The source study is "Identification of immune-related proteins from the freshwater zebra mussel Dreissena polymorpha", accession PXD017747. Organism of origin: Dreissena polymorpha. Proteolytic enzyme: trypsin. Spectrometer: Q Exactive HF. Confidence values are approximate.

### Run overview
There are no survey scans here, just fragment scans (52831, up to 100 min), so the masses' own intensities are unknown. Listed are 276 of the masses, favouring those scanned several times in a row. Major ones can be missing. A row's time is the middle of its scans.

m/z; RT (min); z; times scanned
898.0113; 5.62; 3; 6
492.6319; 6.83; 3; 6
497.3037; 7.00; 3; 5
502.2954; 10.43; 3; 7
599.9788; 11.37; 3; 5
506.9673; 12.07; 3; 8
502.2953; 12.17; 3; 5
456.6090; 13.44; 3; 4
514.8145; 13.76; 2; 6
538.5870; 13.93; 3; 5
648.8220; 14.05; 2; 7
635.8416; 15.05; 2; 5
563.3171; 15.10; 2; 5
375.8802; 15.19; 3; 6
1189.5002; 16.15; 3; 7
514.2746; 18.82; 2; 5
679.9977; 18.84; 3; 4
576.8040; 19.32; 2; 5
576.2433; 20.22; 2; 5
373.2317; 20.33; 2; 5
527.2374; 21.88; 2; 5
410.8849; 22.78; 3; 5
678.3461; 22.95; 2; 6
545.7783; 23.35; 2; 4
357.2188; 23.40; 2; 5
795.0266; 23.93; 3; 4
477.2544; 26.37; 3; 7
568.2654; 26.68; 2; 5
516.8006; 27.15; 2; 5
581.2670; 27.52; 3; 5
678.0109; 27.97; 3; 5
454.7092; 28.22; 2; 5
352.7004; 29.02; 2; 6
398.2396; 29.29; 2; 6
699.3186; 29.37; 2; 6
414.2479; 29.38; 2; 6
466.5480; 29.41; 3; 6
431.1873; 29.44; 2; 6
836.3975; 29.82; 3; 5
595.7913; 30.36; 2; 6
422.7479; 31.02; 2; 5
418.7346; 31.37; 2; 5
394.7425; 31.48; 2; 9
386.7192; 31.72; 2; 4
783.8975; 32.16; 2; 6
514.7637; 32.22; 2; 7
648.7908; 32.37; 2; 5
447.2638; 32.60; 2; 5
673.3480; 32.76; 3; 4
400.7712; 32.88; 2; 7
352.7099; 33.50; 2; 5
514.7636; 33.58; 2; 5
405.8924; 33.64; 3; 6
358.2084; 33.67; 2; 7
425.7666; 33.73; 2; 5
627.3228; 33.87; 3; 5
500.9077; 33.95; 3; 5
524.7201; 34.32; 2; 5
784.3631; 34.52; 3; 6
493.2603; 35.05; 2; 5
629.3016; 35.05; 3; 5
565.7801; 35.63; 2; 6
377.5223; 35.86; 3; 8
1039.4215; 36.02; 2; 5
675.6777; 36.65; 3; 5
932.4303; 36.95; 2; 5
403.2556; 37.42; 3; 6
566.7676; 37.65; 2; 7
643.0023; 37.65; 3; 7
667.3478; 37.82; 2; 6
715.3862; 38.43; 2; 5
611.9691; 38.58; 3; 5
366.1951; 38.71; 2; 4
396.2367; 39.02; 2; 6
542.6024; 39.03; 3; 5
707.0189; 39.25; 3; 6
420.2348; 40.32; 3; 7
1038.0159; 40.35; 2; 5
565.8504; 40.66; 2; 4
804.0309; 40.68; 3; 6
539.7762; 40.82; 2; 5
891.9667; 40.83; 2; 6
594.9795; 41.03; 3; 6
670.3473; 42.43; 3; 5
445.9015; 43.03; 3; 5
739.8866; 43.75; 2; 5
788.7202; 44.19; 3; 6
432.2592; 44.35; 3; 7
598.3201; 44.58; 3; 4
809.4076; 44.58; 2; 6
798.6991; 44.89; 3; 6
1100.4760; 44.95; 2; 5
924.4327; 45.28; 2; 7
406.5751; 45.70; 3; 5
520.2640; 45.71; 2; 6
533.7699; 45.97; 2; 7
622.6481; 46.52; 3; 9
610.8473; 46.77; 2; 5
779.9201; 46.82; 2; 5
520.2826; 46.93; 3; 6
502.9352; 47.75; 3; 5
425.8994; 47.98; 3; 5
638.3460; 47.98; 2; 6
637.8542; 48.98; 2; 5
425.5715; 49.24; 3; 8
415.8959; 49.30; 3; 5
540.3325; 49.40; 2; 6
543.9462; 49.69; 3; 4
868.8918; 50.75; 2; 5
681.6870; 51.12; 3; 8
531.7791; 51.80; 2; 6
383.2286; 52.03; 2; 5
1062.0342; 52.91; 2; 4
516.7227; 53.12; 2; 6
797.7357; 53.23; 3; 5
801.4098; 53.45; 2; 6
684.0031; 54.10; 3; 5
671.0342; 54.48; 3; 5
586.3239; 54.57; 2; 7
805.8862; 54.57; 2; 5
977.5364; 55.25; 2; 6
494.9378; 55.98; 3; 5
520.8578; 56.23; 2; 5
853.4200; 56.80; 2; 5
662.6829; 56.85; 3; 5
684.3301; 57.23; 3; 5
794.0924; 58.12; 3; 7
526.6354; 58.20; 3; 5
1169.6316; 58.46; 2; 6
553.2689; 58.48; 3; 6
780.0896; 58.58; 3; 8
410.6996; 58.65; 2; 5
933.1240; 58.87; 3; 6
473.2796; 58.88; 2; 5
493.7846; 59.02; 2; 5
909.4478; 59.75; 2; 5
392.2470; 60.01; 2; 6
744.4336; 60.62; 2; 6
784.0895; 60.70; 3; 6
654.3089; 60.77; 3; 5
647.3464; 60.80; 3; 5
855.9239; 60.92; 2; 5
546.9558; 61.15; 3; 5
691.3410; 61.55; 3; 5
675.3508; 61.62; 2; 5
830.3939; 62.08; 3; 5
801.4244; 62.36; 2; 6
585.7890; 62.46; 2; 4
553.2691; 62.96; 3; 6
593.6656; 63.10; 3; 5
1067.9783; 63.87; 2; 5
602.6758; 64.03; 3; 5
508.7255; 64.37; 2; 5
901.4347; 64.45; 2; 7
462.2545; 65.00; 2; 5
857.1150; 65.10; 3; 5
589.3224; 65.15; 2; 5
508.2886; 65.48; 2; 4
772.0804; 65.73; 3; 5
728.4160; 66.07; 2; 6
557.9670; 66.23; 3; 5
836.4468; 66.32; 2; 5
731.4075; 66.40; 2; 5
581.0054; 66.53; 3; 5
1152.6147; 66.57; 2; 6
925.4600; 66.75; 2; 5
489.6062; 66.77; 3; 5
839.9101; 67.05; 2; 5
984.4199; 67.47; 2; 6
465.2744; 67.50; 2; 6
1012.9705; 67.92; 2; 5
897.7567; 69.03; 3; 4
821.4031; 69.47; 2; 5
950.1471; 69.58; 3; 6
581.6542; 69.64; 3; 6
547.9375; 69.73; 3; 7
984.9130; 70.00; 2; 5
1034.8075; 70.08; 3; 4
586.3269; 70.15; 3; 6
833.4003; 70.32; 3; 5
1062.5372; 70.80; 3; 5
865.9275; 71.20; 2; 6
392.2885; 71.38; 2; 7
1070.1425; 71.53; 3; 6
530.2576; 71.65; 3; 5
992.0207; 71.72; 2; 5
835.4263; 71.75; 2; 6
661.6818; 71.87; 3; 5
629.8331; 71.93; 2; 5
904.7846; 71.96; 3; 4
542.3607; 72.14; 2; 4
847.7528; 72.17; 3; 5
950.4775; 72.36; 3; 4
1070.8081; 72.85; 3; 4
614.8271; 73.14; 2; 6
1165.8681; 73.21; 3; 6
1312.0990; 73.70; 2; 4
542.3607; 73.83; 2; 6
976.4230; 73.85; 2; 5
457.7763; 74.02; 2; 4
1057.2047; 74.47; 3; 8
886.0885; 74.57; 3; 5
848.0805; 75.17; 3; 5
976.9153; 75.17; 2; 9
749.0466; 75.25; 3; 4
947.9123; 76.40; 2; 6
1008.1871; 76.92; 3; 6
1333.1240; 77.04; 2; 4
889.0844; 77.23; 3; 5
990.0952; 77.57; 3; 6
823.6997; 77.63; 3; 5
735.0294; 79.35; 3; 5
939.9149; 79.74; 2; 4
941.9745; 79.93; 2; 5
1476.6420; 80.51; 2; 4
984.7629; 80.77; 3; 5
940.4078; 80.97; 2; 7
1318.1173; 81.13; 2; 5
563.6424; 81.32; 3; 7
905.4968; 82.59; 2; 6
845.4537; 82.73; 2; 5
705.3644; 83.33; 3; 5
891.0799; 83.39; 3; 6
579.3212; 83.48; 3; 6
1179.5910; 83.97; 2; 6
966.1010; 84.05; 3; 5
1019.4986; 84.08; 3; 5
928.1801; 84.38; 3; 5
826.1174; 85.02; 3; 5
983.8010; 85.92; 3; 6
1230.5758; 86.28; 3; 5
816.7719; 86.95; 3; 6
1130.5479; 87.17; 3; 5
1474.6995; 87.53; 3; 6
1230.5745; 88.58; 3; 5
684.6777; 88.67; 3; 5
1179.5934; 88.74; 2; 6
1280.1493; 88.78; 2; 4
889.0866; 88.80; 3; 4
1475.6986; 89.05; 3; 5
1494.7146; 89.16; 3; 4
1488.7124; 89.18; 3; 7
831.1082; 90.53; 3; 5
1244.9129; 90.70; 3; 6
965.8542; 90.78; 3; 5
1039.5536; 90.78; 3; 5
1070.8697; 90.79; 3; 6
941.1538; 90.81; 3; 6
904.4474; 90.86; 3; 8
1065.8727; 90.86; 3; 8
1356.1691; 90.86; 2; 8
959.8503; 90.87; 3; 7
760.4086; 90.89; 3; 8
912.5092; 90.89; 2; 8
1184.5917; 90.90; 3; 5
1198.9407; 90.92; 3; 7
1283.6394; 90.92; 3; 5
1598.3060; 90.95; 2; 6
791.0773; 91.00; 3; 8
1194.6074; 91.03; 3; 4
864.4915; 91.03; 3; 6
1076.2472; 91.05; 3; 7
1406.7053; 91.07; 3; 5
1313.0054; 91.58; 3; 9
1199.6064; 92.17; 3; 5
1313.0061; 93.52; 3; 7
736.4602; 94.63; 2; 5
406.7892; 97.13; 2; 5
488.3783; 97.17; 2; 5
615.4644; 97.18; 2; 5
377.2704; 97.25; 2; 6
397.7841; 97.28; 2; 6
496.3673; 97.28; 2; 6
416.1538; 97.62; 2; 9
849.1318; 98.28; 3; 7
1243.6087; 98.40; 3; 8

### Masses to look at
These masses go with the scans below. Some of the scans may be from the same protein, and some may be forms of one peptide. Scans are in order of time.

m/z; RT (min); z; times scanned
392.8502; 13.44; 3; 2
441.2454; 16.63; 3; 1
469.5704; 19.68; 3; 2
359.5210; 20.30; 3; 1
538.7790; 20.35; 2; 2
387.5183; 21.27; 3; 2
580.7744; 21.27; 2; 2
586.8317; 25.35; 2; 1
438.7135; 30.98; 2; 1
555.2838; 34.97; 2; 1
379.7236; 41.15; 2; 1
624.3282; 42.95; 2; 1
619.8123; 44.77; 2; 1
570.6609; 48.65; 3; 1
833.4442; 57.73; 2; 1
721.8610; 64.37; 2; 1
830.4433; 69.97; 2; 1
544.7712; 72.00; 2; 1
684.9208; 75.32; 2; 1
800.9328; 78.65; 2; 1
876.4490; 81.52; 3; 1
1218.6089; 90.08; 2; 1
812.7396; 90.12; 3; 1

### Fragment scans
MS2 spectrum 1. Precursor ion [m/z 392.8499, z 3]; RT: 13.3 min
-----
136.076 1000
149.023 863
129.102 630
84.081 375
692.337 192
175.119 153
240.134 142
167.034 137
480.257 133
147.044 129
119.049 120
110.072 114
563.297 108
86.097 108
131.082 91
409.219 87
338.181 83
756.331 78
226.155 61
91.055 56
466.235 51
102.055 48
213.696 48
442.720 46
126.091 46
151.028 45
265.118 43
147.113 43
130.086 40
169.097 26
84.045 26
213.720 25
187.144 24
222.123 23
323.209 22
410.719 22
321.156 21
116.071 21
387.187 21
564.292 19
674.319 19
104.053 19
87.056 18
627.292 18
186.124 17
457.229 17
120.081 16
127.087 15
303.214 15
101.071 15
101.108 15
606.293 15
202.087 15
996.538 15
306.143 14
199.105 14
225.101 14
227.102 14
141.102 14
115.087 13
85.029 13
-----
Fragment assignments:
- 84.045: imm E-H2O
- 84.081: imm K-NH3
- 101.108: imm K
- 102.055: imm E
- 104.053: imm M
- 136.076: imm Y
- 175.119: y1
- 265.118: a2
- 306.143: int AAY
- 321.156: y2-NH3
- 338.181: y2
- 387.187: int EKE
- 409.219: y3
- 410.719: y7-CH4SO^2+
- 442.720: y7^2+
- 480.257: y4
- 563.297: y5-CH4SO
- 627.292: y5
- 692.337: y6-CH4SO
- 756.331: y6
Assignment: YEKEM(ox)AAYR
Conf.: firm, 99%
Protein: HMG box domain-containing protein (DPMN_112028, A0A9D4QPJ6)

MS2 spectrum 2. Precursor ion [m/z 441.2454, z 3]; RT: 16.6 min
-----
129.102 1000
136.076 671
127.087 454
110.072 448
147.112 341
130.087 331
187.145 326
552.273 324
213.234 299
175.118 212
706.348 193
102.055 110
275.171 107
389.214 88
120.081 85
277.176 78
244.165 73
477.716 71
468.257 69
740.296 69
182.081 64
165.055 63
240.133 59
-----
Fragment assignments: no ion series assigned
Assignment: none found

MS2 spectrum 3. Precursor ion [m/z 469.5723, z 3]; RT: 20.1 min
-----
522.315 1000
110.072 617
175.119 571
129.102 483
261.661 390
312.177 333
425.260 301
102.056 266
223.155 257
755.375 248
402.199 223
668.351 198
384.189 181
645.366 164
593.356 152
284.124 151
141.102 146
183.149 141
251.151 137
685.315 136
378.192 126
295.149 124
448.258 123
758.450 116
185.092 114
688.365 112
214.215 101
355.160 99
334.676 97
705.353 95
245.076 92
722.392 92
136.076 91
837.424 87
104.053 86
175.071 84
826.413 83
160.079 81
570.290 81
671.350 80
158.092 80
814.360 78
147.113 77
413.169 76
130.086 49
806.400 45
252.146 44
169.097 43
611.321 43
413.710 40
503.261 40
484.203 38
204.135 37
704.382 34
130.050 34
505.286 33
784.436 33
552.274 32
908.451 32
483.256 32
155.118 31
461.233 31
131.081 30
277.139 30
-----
Fragment assignments:
- 102.056: imm E
- 110.072: imm H
- 141.102: int AP-CO
- 158.092: y1-NH3
- 169.097: int AP
- 175.071: a2
- 175.119: y1
- 223.155: int IH-CO
- 245.076: int DE
- 251.151: int IH
- 261.661: y4^2+
- 277.139: b6-NH3^2+
- 284.124: int PAD
- 295.149: y2-NH3
- 312.177: y2
- 355.160: int APAD
- 384.189: b4-H2O
- 402.199: b4
- 413.169: int PADE
- 425.260: y3
- 484.203: int PADEA
- 503.261: y9^2+
- 505.286: y4-NH3
- 522.315: y4
- 552.274: b6-H2O
- 570.290: b6
- 593.356: y5
- 685.315: b7
- 704.382: y6-H2O
- 722.392: y6
- 814.360: b8
- 837.424: y7
- 908.451: y8
Assignment: DSKAPADEAPIHR
Conf.: firm, 99%
Protein: Small ribosomal subunit protein uS10 (DPMN_063957, A0A9D4CCB7)

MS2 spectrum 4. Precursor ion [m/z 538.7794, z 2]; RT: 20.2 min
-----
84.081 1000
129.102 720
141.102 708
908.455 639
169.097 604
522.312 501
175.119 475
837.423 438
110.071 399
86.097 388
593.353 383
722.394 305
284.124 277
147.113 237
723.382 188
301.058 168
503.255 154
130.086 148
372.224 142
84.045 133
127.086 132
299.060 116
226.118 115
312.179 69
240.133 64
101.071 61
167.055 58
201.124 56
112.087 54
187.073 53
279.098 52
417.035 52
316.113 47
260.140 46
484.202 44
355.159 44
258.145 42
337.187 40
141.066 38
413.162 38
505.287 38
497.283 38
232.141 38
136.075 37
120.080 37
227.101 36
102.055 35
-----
Compared with scan 3, the neutral mass is about 330.15 Da lighter. Recurring here: scan 3's y1, y2, y4, y5, y6, y7, y8 and y9^2+. Moved by the same mass: that scan's b6 to 240.133 (b3 here), b7 to 355.159 (b4 here), b8 to 484.202 (b5 here).
Fragment assignments:
- 84.045: imm E-H2O
- 86.097: imm L/I
- 102.055: imm E
- 110.071: imm H
- 112.087: imm R-NH3
- 141.102: a2
- 169.097: b2
- 175.119: y1
- 187.073: int AD
- 240.133: b3
- 284.124: int PAD
- 312.179: y2
- 316.113: int ADE
- 355.159: b4
- 484.202: b5
- 503.255: y9^2+
- 505.287: y4-NH3
- 522.312: y4
- 593.353: y5
- 722.394: y6
- 837.423: y7
- 908.455: y8
Assignment: APADEAPIHR
Conf.: firm, 99%
Protein: Small ribosomal subunit protein uS10 (DPMN_063957, A0A9D4CCB7)

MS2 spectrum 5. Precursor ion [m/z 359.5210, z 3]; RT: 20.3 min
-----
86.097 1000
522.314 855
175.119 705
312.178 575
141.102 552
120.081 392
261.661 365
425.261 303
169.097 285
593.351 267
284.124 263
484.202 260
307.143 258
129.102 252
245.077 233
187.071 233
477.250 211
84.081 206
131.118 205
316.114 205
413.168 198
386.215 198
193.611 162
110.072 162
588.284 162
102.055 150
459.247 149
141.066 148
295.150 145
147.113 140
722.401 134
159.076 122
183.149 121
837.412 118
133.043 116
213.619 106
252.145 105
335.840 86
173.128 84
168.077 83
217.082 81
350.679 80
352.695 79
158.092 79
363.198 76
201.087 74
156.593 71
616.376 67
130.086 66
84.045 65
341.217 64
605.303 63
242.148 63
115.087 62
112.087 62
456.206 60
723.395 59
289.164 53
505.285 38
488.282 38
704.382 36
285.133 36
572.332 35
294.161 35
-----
The same neutral mass as scan 4, in a different charge state and at about the same time. Shared peaks include that scan's b2, b5, y1, y2, y4, y5 and y6.
Fragment assignments:
- 84.045: imm E-H2O
- 86.097: imm L/I
- 102.055: imm E
- 110.072: imm H
- 112.087: imm R-NH3
- 141.102: a2
- 156.593: y2^2+
- 158.092: y1-NH3
- 159.076: int AD-CO
- 169.097: b2
- 175.119: y1
- 187.071: int AD
- 201.087: int EA
- 217.082: int DE-CO
- 245.077: int DE
- 261.661: y4^2+
- 284.124: int PAD
- 295.150: y2-NH3
- 312.178: y2
- 316.114: int ADE
- 335.840: y9^3+
- 352.695: y6-H2O^2+
- 413.168: int PADE
- 425.261: y3
- 456.206: a5
- 484.202: b5
- 505.285: y4-NH3
- 522.314: y4
- 593.351: y5
- 704.382: y6-H2O
- 722.401: y6
Assignment: APADEAPIHR
Conf.: firm, 99%
Protein: Small ribosomal subunit protein uS10 (DPMN_063957, A0A9D4CCB7)

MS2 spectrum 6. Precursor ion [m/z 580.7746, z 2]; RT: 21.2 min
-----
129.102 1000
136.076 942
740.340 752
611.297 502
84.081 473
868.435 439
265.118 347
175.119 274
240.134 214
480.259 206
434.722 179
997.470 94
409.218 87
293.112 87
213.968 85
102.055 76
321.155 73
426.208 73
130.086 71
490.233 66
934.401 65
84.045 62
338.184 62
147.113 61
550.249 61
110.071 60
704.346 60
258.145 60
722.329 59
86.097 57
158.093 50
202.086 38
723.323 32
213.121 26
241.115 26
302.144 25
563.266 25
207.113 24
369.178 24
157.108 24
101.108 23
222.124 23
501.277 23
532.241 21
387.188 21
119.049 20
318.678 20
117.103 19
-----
Compared with scan 1, this peptide measures about 15.99 Da lighter. The peaks in common include scan 1's y1, y2, y3 and y4. Moved by the same mass, divided by the ion's charge: scan 1's y5 to 611.297, y6 to 740.340, y7^2+ to 434.722.
Fragment assignments:
- 84.045: imm E-H2O
- 84.081: imm K-NH3
- 101.108: imm K
- 102.055: imm E
- 136.076: imm Y
- 157.108: y1-H2O
- 158.093: y1-NH3
- 175.119: y1
- 240.134: int EK-H2O
- 258.145: int EK
- 265.118: a2
- 293.112: b2
- 321.155: y2-NH3
- 338.184: y2
- 369.178: int EKE-H2O
- 387.188: int EKE
- 409.218: y3
- 426.208: y7-NH3^2+
- 434.722: y7^2+
- 480.259: y4
- 490.233: y8-H2O^2+
- 532.241: b4-H2O
- 550.249: b4
- 611.297: y5
- 722.329: y6-H2O
- 723.323: y6-NH3
- 740.340: y6
- 868.435: y7
- 997.470: y8
Assignment: YEKEMAAYR
Conf.: firm, 99%
Protein: HMG box domain-containing protein (DPMN_112028, A0A9D4QPJ6)

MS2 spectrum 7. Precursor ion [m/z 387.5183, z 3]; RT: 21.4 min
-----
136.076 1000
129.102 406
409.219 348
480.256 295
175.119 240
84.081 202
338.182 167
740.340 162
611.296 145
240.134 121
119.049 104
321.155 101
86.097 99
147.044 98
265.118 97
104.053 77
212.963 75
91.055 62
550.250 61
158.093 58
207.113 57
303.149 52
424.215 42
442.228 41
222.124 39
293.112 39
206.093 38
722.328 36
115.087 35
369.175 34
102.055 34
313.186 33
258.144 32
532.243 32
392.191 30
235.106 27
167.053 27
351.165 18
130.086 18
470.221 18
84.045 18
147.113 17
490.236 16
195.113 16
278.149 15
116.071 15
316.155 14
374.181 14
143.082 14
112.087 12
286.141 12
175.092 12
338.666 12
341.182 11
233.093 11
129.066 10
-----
The same neutral mass as scan 6, at another charge and at about the same time. Shared peaks include scan 6's b2, b4, y1, y2, y3, y4, y5 and y6.
Fragment assignments:
- 84.045: imm E-H2O
- 84.081: imm K-NH3
- 102.055: imm E
- 104.053: imm M
- 112.087: imm R-NH3
- 115.087: int AA-CO
- 136.076: imm Y
- 143.082: int AA
- 158.093: y1-NH3
- 175.119: y1
- 207.113: int AY-CO
- 235.106: int AY
- 240.134: int EK-H2O
- 258.144: int EK
- 265.118: a2
- 293.112: b2
- 321.155: y2-NH3
- 338.182: y2
- 392.191: y3-NH3
- 409.219: y3
- 480.256: y4
- 490.236: y8-H2O^2+
- 532.243: b4-H2O
- 550.250: b4
- 611.296: y5
- 722.328: y6-H2O
- 740.340: y6
Assignment: YEKEMAAYR
Conf.: firm, 99%
Protein: HMG box domain-containing protein (DPMN_112028, A0A9D4QPJ6)

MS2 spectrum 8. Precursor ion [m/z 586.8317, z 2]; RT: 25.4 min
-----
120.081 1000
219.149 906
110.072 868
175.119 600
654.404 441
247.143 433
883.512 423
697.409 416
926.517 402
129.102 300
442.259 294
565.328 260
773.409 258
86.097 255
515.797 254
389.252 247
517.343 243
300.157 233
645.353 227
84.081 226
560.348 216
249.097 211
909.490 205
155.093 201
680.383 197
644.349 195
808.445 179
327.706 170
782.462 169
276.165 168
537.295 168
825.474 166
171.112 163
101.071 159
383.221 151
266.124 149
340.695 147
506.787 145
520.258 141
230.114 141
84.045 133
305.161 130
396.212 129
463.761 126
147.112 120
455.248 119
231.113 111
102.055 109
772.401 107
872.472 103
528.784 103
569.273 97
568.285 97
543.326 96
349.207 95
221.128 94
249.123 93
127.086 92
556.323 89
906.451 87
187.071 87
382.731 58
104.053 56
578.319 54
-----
Fragment assignments:
- 120.081: imm F
- 175.119: y1
- 219.149: a2
- 247.143: b2
- 276.165: y2
- 455.248: y7-NH3^2+
- 463.761: y7^2+
- 578.319: prec-NH3^2+
- 808.445: y6-NH3
- 825.474: y6
- 909.490: y7-NH3
- 926.517: y7
Assignment: FVTFRVFTR
Conf.: tentative, 45%
Protein: Uncharacterized protein (DPMN_049828, A0A9D4CGU6), if the peptide is right

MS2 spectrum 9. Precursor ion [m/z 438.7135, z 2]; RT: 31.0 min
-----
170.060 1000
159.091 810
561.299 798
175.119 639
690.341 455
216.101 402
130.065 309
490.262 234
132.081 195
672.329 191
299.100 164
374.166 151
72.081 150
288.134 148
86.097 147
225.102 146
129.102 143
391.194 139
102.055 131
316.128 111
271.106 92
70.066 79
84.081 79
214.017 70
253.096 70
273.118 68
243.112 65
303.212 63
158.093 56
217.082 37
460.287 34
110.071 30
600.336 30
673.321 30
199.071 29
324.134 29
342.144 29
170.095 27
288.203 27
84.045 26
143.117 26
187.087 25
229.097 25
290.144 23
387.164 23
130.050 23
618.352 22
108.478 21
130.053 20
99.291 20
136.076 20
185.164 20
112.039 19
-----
Fragment assignments:
- 72.081: imm V
- 84.045: imm E-H2O
- 102.055: imm E
- 158.093: y1-NH3
- 159.091: imm W
- 175.119: y1
- 199.071: int TD-H2O
- 217.082: int TD
- 273.118: y2-NH3
- 288.134: a2
- 290.144: y2
- 316.128: b2
- 374.166: y3-NH3
- 387.164: b3
- 391.194: y3
- 490.262: y4
- 561.299: y5
- 672.329: y6-H2O
- 673.321: y6-NH3
- 690.341: y6
Assignment: WEAVTDR
Conf.: firm, 99%
Protein: HMG box domain-containing protein (DPMN_112028, A0A9D4QPJ6)

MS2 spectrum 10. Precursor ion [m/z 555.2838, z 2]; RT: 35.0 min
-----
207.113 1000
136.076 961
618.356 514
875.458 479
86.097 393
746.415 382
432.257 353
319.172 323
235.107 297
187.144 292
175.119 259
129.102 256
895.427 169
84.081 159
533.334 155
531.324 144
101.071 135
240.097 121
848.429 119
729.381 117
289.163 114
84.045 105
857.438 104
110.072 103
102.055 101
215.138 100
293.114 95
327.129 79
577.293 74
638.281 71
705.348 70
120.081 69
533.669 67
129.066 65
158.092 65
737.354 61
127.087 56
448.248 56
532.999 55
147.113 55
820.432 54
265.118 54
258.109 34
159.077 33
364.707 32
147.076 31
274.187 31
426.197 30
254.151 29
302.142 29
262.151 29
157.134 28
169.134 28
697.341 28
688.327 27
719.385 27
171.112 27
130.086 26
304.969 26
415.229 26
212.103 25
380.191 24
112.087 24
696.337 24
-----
Fragment assignments:
- 84.045: imm E-H2O
- 86.097: imm L/I
- 101.071: imm Q
- 102.055: imm E
- 112.087: imm R-NH3
- 136.076: imm Y
- 158.092: y1-NH3
- 171.112: int LG
- 175.119: y1
- 207.113: a2
- 235.107: b2
- 240.097: int EQ-H2O
- 258.109: int EQ
- 262.151: y2
- 265.118: int YE-CO
- 293.114: int YE
- 302.142: y3-NH3
- 319.172: y3
- 364.707: y7-H2O^2+
- 415.229: y4-NH3
- 432.257: y4
- 531.324: y5
- 618.356: y6
- 746.415: y7
- 875.458: y8
Assignment: AYEQSVLGSR
Conf.: firm, 99%
Protein: V-type proton ATPase subunit G (DPMN_153134, A0A9D4FIW9)
Apparently also in the isolation window: LRANTYELQESSVR/3 at m/z 555.96, with y2 274.187, y5 577.293, y6 705.348, b6 719.385, b7 848.429

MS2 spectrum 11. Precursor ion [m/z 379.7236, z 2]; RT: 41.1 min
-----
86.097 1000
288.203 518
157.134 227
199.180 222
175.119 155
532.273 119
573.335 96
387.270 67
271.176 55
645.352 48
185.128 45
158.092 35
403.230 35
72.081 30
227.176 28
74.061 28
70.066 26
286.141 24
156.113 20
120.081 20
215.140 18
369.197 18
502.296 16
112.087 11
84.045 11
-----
Fragment assignments:
- 84.045: imm E-H2O
- 86.097: imm L/I
- 199.180: a2
- 227.176: b2
- 271.176: y3-H2O
- 403.230: y4
- 532.273: y5
- 645.352: y6
Assignment: ILENAAK
Conf.: speculative, 20%
Next best: LLENAAK - speculative, 20%
The I/L forms fit the peaks equally well.
Protein: CRAL-TRIO domain-containing protein (DPMN_070504, A0A9D4BV56), if the peptide is right

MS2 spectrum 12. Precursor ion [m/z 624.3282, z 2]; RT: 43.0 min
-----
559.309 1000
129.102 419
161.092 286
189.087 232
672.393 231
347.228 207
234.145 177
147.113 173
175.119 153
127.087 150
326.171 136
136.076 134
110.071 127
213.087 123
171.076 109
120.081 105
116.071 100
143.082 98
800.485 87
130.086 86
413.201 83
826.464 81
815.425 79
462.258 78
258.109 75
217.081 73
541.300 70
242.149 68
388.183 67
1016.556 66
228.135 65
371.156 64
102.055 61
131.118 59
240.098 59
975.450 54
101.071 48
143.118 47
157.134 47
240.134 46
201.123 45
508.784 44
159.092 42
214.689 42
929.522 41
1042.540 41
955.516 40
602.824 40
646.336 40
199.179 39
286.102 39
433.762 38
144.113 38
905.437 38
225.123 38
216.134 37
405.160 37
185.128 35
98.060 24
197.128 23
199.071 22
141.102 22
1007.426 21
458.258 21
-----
Fragment assignments: no ion series assigned
Assignment: unknown

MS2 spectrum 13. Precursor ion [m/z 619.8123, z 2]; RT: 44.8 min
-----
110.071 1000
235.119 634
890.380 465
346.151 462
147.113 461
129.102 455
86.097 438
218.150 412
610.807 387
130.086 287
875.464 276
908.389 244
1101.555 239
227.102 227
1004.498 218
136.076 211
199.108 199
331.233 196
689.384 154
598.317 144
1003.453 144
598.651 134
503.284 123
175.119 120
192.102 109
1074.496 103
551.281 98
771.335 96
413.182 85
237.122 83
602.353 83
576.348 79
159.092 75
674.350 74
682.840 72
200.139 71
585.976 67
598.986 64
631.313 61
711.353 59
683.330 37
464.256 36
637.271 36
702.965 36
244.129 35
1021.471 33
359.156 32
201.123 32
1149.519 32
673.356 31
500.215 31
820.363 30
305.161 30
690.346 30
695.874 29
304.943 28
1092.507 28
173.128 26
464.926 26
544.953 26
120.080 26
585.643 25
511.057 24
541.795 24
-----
Fragment assignments:
- 86.097: imm L/I
- 110.071: imm H
- 129.102: y1-H2O
- 130.086: y1-NH3
- 147.113: y1
- 159.092: imm W
- 199.108: int PE-CO
- 200.139: y2-H2O
- 201.123: y2-NH3
- 218.150: y2
- 227.102: int PE
- 235.119: b2
- 244.129: int SVG
- 331.233: y3
- 346.151: b3-H2O
- 359.156: int SVGD
- 413.182: int PEW
- 500.215: int PEWS
- 503.284: y5
- 551.281: y10^2+
- 602.353: y6
- 610.807: prec-H2O^2+
- 637.271: b5
- 689.384: y7
- 875.464: y8
- 890.380: b8-H2O
- 908.389: b8
- 1003.453: b9-H2O
- 1004.498: y9
- 1021.471: b9
- 1074.496: b10-H2O
- 1092.507: b10
- 1101.555: y10
Assignment: HPEWSVGDIAK
Conf.: firm, 99%
Protein: HMG box domain-containing protein (DPMN_112028, A0A9D4QPJ6)

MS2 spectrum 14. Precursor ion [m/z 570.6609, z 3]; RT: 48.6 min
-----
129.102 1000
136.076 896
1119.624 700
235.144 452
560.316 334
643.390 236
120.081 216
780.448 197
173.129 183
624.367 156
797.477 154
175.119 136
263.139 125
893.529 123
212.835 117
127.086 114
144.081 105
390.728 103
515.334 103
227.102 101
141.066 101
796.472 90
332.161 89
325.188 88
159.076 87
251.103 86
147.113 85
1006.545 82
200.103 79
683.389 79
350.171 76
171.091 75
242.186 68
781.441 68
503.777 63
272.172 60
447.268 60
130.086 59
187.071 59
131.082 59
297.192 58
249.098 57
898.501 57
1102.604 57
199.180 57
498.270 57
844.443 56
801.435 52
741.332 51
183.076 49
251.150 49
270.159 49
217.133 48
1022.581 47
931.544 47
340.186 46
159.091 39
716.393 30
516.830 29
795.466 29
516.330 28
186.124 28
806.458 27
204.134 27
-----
Fragment assignments:
- 136.076: imm Y
- 227.102: int PE
- 235.144: a2
- 242.186: int IK
- 251.103: int YS
- 251.150: int LH
- 263.139: b2
- 332.161: b3-H2O
- 340.186: int PEL
- 350.171: b3
- 390.728: y6^2+
- 447.268: y7^2+
- 515.334: y4
- 560.316: y9^2+
- 624.367: y10^2+
- 643.390: y5
- 780.448: y6
- 781.441: b13-NH3^2+
- 893.529: y7
- 1022.581: y8
- 1102.604: y9-NH3
- 1119.624: y9
Assignment: VYSIKPELHQNLRL
Conf.: firm, 99%
Protein: V-type proton ATPase subunit G (DPMN_153134, A0A9D4FIW9)

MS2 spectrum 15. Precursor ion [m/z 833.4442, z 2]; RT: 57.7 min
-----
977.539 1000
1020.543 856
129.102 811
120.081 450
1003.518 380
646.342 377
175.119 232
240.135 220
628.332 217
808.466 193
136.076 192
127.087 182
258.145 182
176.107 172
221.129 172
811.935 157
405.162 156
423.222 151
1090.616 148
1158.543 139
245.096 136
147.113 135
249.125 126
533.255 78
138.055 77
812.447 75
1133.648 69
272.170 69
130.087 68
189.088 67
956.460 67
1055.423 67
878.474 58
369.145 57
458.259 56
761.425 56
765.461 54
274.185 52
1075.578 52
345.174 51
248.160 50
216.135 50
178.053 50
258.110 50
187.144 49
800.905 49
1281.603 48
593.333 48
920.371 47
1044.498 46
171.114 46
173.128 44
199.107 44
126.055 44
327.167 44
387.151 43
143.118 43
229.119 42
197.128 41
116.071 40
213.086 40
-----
Fragment assignments:
- 136.076: imm Y
- 175.119: y1
- 189.088: b2
- 258.110: b3-H2O
- 274.185: y2
- 387.151: b4-H2O
- 405.162: b4
- 458.259: int SEKI
- 533.255: b5
- 628.332: b6-H2O
- 646.342: b6
- 808.466: y6
- 1003.518: y8-NH3
- 1020.543: y8
- 1133.648: y9
Assignment: TSSEKIPDLSK(carb)YVR
Conf.: good, 85%
Protein: Uncharacterized protein (DPMN_153281, A0A9D4J852)

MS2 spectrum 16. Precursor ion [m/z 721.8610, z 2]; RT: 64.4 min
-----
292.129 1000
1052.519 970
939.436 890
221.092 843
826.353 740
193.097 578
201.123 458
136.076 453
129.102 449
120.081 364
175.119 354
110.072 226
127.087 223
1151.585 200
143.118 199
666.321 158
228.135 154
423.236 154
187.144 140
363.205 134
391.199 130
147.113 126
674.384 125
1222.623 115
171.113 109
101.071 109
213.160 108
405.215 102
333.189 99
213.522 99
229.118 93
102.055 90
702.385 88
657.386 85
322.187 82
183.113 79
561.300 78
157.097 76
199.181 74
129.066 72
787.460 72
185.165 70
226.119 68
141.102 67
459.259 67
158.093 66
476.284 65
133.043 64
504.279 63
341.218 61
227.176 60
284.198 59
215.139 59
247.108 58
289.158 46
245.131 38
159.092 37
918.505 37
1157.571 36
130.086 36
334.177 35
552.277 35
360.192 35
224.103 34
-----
Fragment assignments:
- 102.055: imm E
- 120.081: imm F
- 133.043: imm C(cam)
- 136.076: imm Y
- 143.118: int AV-CO
- 158.093: y1-NH3
- 171.113: int AV
- 175.119: y1
- 185.165: int VL-CO
- 193.097: a2
- 199.181: int LI-CO
- 213.160: int VL
- 221.092: b2
- 227.176: int LI
- 284.198: int AVL
- 292.129: b3
- 322.187: y2
- 334.177: int YAV
- 363.205: a4
- 391.199: b4
- 423.236: y3
- 476.284: a5
- 504.279: b5
- 552.277: y4
- 666.321: y5
- 826.353: y6
- 939.436: y7
- 1052.519: y8
- 1151.585: y9
- 1222.623: y10
Assignment: GYAVLIC(cam)NETFR
Conf.: firm, 99%
Protein: Caspase family p20 domain-containing protein (DPMN_035546, A0A9D4M9V7)

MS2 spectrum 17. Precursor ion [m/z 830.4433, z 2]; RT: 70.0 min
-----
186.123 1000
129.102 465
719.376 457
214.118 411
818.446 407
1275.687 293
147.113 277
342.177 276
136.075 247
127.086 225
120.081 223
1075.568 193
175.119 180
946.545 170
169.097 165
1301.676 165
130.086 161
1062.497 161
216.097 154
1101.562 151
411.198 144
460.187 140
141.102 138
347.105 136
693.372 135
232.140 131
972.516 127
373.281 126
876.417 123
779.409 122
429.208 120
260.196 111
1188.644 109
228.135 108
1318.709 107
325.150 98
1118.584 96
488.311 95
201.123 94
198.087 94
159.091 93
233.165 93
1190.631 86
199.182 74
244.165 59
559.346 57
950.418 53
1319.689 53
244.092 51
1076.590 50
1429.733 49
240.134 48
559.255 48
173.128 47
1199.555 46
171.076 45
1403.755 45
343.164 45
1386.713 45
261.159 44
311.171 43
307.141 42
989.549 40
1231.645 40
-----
Fragment assignments:
- 129.102: y1-H2O
- 130.086: y1-NH3
- 147.113: y1
- 173.128: int SL-CO
- 186.123: a2
- 198.087: int QS-H2O
- 201.123: int SL
- 214.118: b2
- 216.097: int QS
- 228.135: int VQ
- 260.196: y2
- 325.150: b3-NH3
- 342.177: b3
- 373.281: y3
- 411.198: b4-H2O
- 429.208: b4
- 460.187: int C(cam)ADL
- 488.311: y4
- 559.346: y5
- 719.376: y6
- 818.446: y7
- 972.516: y8-NH3
- 989.549: y8
- 1101.562: y9-NH3
- 1118.584: y9
- 1301.676: y11-NH3
- 1318.709: y11
- 1429.733: y12-NH3
Assignment: NVQSLEK(carb)VC(cam)ADLIK
Conf.: good, 90%
Protein: Small ribosomal subunit protein uS10 (DPMN_063957, A0A9D4CCB7)

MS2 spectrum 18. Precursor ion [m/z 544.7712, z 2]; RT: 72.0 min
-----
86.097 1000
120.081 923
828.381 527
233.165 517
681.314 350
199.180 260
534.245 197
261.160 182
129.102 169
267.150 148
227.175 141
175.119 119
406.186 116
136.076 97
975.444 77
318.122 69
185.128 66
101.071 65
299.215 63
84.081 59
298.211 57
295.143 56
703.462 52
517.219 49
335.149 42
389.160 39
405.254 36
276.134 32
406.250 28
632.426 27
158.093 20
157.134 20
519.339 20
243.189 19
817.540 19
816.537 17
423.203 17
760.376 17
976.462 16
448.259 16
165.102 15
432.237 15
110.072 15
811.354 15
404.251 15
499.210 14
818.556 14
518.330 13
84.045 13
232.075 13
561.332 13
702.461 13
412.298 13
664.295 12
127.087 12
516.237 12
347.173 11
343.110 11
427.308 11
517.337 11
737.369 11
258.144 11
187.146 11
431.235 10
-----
Fragment assignments:
- 84.045: imm Q-NH3
- 86.097: imm L/I
- 101.071: imm Q
- 120.081: imm F
- 158.093: y1-NH3
- 175.119: y1
- 232.075: int AC(cam)
- 233.165: a2
- 261.160: b2
- 267.150: int FF-CO
- 276.134: int FQ
- 295.143: int FF
- 318.122: y2-NH3
- 335.149: y2
- 347.173: int FQA
- 389.160: y3-NH3
- 406.186: y3
- 423.203: int FFQ
- 516.237: y4-H2O
- 517.219: y4-NH3
- 534.245: y4
- 681.314: y5
- 737.369: b6-NH3
- 811.354: y6-NH3
- 828.381: y6
- 975.444: y7
Assignment: LFFFQAC(cam)R
Conf.: firm, 99%
Protein: Caspase family p20 domain-containing protein (DPMN_035546, A0A9D4M9V7)

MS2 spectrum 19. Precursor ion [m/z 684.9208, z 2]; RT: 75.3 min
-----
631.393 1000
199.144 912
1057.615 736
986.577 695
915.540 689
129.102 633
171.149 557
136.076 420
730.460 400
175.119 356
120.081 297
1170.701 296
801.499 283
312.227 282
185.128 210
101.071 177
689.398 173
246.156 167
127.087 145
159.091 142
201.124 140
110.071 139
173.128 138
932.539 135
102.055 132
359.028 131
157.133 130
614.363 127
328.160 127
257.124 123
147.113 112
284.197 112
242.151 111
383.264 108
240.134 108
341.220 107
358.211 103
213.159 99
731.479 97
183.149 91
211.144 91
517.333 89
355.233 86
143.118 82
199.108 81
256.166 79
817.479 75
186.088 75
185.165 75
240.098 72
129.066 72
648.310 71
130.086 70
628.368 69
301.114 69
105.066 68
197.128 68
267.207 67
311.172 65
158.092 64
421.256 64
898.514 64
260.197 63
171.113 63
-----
Fragment assignments:
- 120.081: imm F
- 143.118: int AV-CO
- 157.133: int IA-CO
- 158.092: y1-NH3
- 171.113: int AV
- 171.149: a2
- 175.119: y1
- 183.149: int PI-CO
- 185.128: int IA
- 185.165: int VI-CO
- 186.088: int AN
- 197.128: int VP
- 199.144: b2
- 211.144: int PI
- 213.159: int VI
- 256.166: int IAA
- 257.124: int AAN
- 284.197: int VIA
- 312.227: b3
- 328.160: int AANA
- 355.233: int VIAA
- 358.211: int PIF
- 383.264: b4
- 421.256: y3
- 614.363: y5-NH3
- 631.393: y5
- 730.460: y6
- 801.499: y7
- 898.514: y8-NH3
- 915.540: y8
- 986.577: y9
- 1057.615: y10
- 1170.701: y11
Assignment: VVIAANAVPIFVR
Conf.: firm, 99%
Protein: Importin subunit alpha (DPMN_044997, A0A9D4D6W7)

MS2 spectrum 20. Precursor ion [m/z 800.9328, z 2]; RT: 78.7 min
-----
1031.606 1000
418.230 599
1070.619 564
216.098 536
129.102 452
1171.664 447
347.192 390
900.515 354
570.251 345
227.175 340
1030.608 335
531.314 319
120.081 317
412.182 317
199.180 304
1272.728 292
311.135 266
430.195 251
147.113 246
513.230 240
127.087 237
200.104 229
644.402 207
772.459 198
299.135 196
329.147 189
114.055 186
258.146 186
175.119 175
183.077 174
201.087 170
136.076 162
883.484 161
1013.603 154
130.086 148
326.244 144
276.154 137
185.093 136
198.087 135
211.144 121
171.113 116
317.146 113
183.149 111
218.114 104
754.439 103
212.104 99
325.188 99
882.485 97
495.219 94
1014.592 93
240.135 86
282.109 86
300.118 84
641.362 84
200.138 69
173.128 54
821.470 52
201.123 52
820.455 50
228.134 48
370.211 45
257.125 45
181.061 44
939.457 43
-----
Fragment assignments:
- 114.055: b1
- 129.102: y1-H2O
- 130.086: y1-NH3
- 147.113: y1
- 171.113: int GI
- 183.077: b2-H2O
- 198.087: int SQ-H2O
- 199.180: int LL-CO
- 201.087: b2
- 216.098: int SQ
- 227.175: int LL
- 257.125: int QQ
- 258.146: y2-H2O
- 276.154: y2
- 299.135: int SQT-H2O
- 311.135: b3-H2O
- 317.146: int SQT
- 329.147: b3
- 347.192: y3
- 370.211: int IQQ
- 412.182: b4-H2O
- 418.230: y4
- 430.195: b4
- 513.230: b5-H2O
- 531.314: y5
- 570.251: b6-H2O
- 644.402: y6
- 754.439: y7-H2O
- 772.459: y7
- 883.484: y8-NH3
- 900.515: y8
- 939.457: b9-H2O
- 1013.603: y9
- 1070.619: y10
- 1171.664: y11
- 1272.728: y12
Assignment: (ac)-ASQTTGIQQLLAAEK
Conf.: firm, 99%
Protein: V-type proton ATPase subunit G (DPMN_153134, A0A9D4FIW9)

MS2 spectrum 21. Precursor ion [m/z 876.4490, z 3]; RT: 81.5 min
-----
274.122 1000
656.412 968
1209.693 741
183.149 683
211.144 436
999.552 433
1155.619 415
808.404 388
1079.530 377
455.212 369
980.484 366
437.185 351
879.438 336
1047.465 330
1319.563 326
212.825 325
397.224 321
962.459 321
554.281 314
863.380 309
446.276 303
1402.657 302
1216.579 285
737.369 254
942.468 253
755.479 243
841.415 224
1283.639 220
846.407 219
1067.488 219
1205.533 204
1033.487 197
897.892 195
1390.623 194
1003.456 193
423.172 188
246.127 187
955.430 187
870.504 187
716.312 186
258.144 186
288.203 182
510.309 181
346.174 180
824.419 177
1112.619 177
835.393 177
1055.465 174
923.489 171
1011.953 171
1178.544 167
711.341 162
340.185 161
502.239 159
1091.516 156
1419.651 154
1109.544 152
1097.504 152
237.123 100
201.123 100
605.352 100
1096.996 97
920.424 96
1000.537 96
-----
Fragment assignments:
- 237.123: a2
- 340.185: int PLE
- 397.224: int PIW
- 446.276: y3
- 455.212: int PLED
- 510.309: int PIWI
- 554.281: int PLEDV
- 605.352: y10^2+
- 656.412: y5
- 716.312: b5
- 755.479: y6
- 863.380: b6
- 870.504: y7
- 962.459: b7
- 999.552: y8
- 1033.487: b8
- 1091.516: b19^2+
- 1112.619: y9
- 1205.533: b10
- 1209.693: y10
- 1319.563: b11
Assignment: YTWQHFVAGDNVPLEDVPIWIK
Conf.: firm, 99%
Protein: Caspase family p20 domain-containing protein (DPMN_035546, A0A9D4M9V7)

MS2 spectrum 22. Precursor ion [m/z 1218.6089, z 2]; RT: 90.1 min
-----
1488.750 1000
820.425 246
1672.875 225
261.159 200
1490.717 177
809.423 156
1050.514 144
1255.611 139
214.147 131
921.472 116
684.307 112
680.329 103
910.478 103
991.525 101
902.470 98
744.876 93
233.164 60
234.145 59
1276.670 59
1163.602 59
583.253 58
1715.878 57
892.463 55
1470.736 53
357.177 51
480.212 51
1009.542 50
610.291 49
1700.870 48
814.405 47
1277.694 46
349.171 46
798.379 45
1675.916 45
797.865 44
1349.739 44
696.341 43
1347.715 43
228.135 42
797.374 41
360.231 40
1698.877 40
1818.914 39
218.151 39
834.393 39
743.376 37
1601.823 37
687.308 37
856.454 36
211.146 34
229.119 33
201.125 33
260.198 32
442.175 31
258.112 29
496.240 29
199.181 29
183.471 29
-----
Fragment assignments:
- 233.164: a2
- 234.145: y2
- 261.159: b2
- 349.171: y3
- 357.177: int VEQ
- 360.231: b3
- 480.212: y4
- 583.253: int PPLC(cam)D
- 680.329: y6
- 696.341: y12^2+
- 744.876: y13^2+
- 834.393: b7
- 1470.736: y13-H2O
- 1488.750: y13
- 1601.823: y14
Assignment: FLVEQGC(cam)IPPLC(cam)DLLTVMDSK isolated at M+1
Conf.: firm, 99%
Protein: Importin subunit alpha (DPMN_044997, A0A9D4D6W7)

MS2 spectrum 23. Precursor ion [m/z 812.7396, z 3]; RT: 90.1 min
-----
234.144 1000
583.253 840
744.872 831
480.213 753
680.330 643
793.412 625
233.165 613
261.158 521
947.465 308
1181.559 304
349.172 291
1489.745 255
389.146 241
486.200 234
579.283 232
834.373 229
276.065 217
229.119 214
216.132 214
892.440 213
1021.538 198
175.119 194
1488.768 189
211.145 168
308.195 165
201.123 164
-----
Fragment assignments:
- 201.123: int TV
- 211.145: int IP
- 216.132: y2-H2O
- 229.119: int VE
- 233.165: a2
- 234.144: y2
- 261.158: b2
- 276.065: int C(cam)D
- 308.195: int IPP
- 349.172: y3
- 389.146: int LC(cam)D
- 480.213: y4
- 486.200: int PLC(cam)D
- 579.283: y5
- 583.253: int PPLC(cam)D
- 680.330: y6
- 744.872: y13^2+
- 793.412: y7
- 834.373: b7
- 947.465: b8
- 1021.538: y9
- 1181.559: y10
- 1488.768: y13
Assignment: FLVEQGC(cam)IPPLC(cam)DLLTVMDSK isolated at M+1
Conf.: firm, 99%
Protein: Importin subunit alpha (DPMN_044997, A0A9D4D6W7)

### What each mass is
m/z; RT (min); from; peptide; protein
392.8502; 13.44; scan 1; YEKEM(ox)AAYR; HMG box domain-containing protein (A0A9D4QPJ6)
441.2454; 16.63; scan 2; unassigned; -
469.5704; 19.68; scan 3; DSKAPADEAPIHR; Small ribosomal subunit protein uS10 (A0A9D4CCB7)
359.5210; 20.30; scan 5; APADEAPIHR; Small ribosomal subunit protein uS10 (A0A9D4CCB7)
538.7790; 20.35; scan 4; APADEAPIHR; Small ribosomal subunit protein uS10 (A0A9D4CCB7)
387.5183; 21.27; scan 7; YEKEMAAYR; HMG box domain-containing protein (A0A9D4QPJ6)
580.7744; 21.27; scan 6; YEKEMAAYR; HMG box domain-containing protein (A0A9D4QPJ6)
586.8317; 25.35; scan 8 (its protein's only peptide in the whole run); FVTFRVFTR (only a guess); Uncharacterized protein (A0A9D4CGU6), if the peptide is right (rests on one peptide)
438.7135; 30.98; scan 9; WEAVTDR; HMG box domain-containing protein (A0A9D4QPJ6)
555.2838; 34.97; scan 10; AYEQSVLGSR; V-type proton ATPase subunit G (A0A9D4FIW9)
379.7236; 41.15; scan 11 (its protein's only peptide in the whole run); ILENAAK (only a guess); CRAL-TRIO domain-containing protein (A0A9D4BV56), if the peptide is right (rests on one peptide)
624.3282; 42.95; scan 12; unassigned; -
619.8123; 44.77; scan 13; HPEWSVGDIAK; HMG box domain-containing protein (A0A9D4QPJ6)
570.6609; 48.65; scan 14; VYSIKPELHQNLRL; V-type proton ATPase subunit G (A0A9D4FIW9)
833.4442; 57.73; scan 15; TSSEKIPDLSK(carb)YVR; Uncharacterized protein (A0A9D4J852)
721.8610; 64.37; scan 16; GYAVLIC(cam)NETFR; Caspase family p20 domain-containing protein (A0A9D4M9V7)
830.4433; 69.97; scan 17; NVQSLEK(carb)VC(cam)ADLIK; Small ribosomal subunit protein uS10 (A0A9D4CCB7)
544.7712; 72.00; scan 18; LFFFQAC(cam)R; Caspase family p20 domain-containing protein (A0A9D4M9V7)
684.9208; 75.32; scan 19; VVIAANAVPIFVR; Importin subunit alpha (A0A9D4D6W7)
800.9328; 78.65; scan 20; (ac)-ASQTTGIQQLLAAEK; V-type proton ATPase subunit G (A0A9D4FIW9)
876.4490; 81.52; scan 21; YTWQHFVAGDNVPLEDVPIWIK; Caspase family p20 domain-containing protein (A0A9D4M9V7)
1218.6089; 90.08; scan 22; FLVEQGC(cam)IPPLC(cam)DLLTVMDSK isolated at M+1; Importin subunit alpha (A0A9D4D6W7)
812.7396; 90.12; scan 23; FLVEQGC(cam)IPPLC(cam)DLLTVMDSK isolated at M+1; Importin subunit alpha (A0A9D4D6W7)

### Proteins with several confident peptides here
- Scans 1, 6, 7, 9 and 13: 3 peptides of HMG box domain-containing protein (DPMN_112028, A0A9D4QPJ6). These scans cover residues 119-129, 135-141 and 155-163 of its 205 residues.
- Scans 3, 4, 5 and 17: 3 peptides of Small ribosomal subunit protein uS10 (DPMN_063957, A0A9D4CCB7). These scans cover residues 6-18 and 27-40 of its 118 residues.
- Scans 10, 14 and 20: 3 peptides of V-type proton ATPase subunit G (DPMN_153134, A0A9D4FIW9). These scans cover residues 2-16, 57-66 and 103-116 of its 116 residues.
- Scans 16, 18 and 21: 3 peptides of Caspase family p20 domain-containing protein (DPMN_035546, A0A9D4M9V7). These scans cover residues 19-30, 146-153 and 333-354 of its 363 residues.
- Scans 19, 22 and 23: 2 peptides of Importin subunit alpha (DPMN_044997, A0A9D4D6W7). These scans cover residues 160-172 and 414-434 of its 534 residues.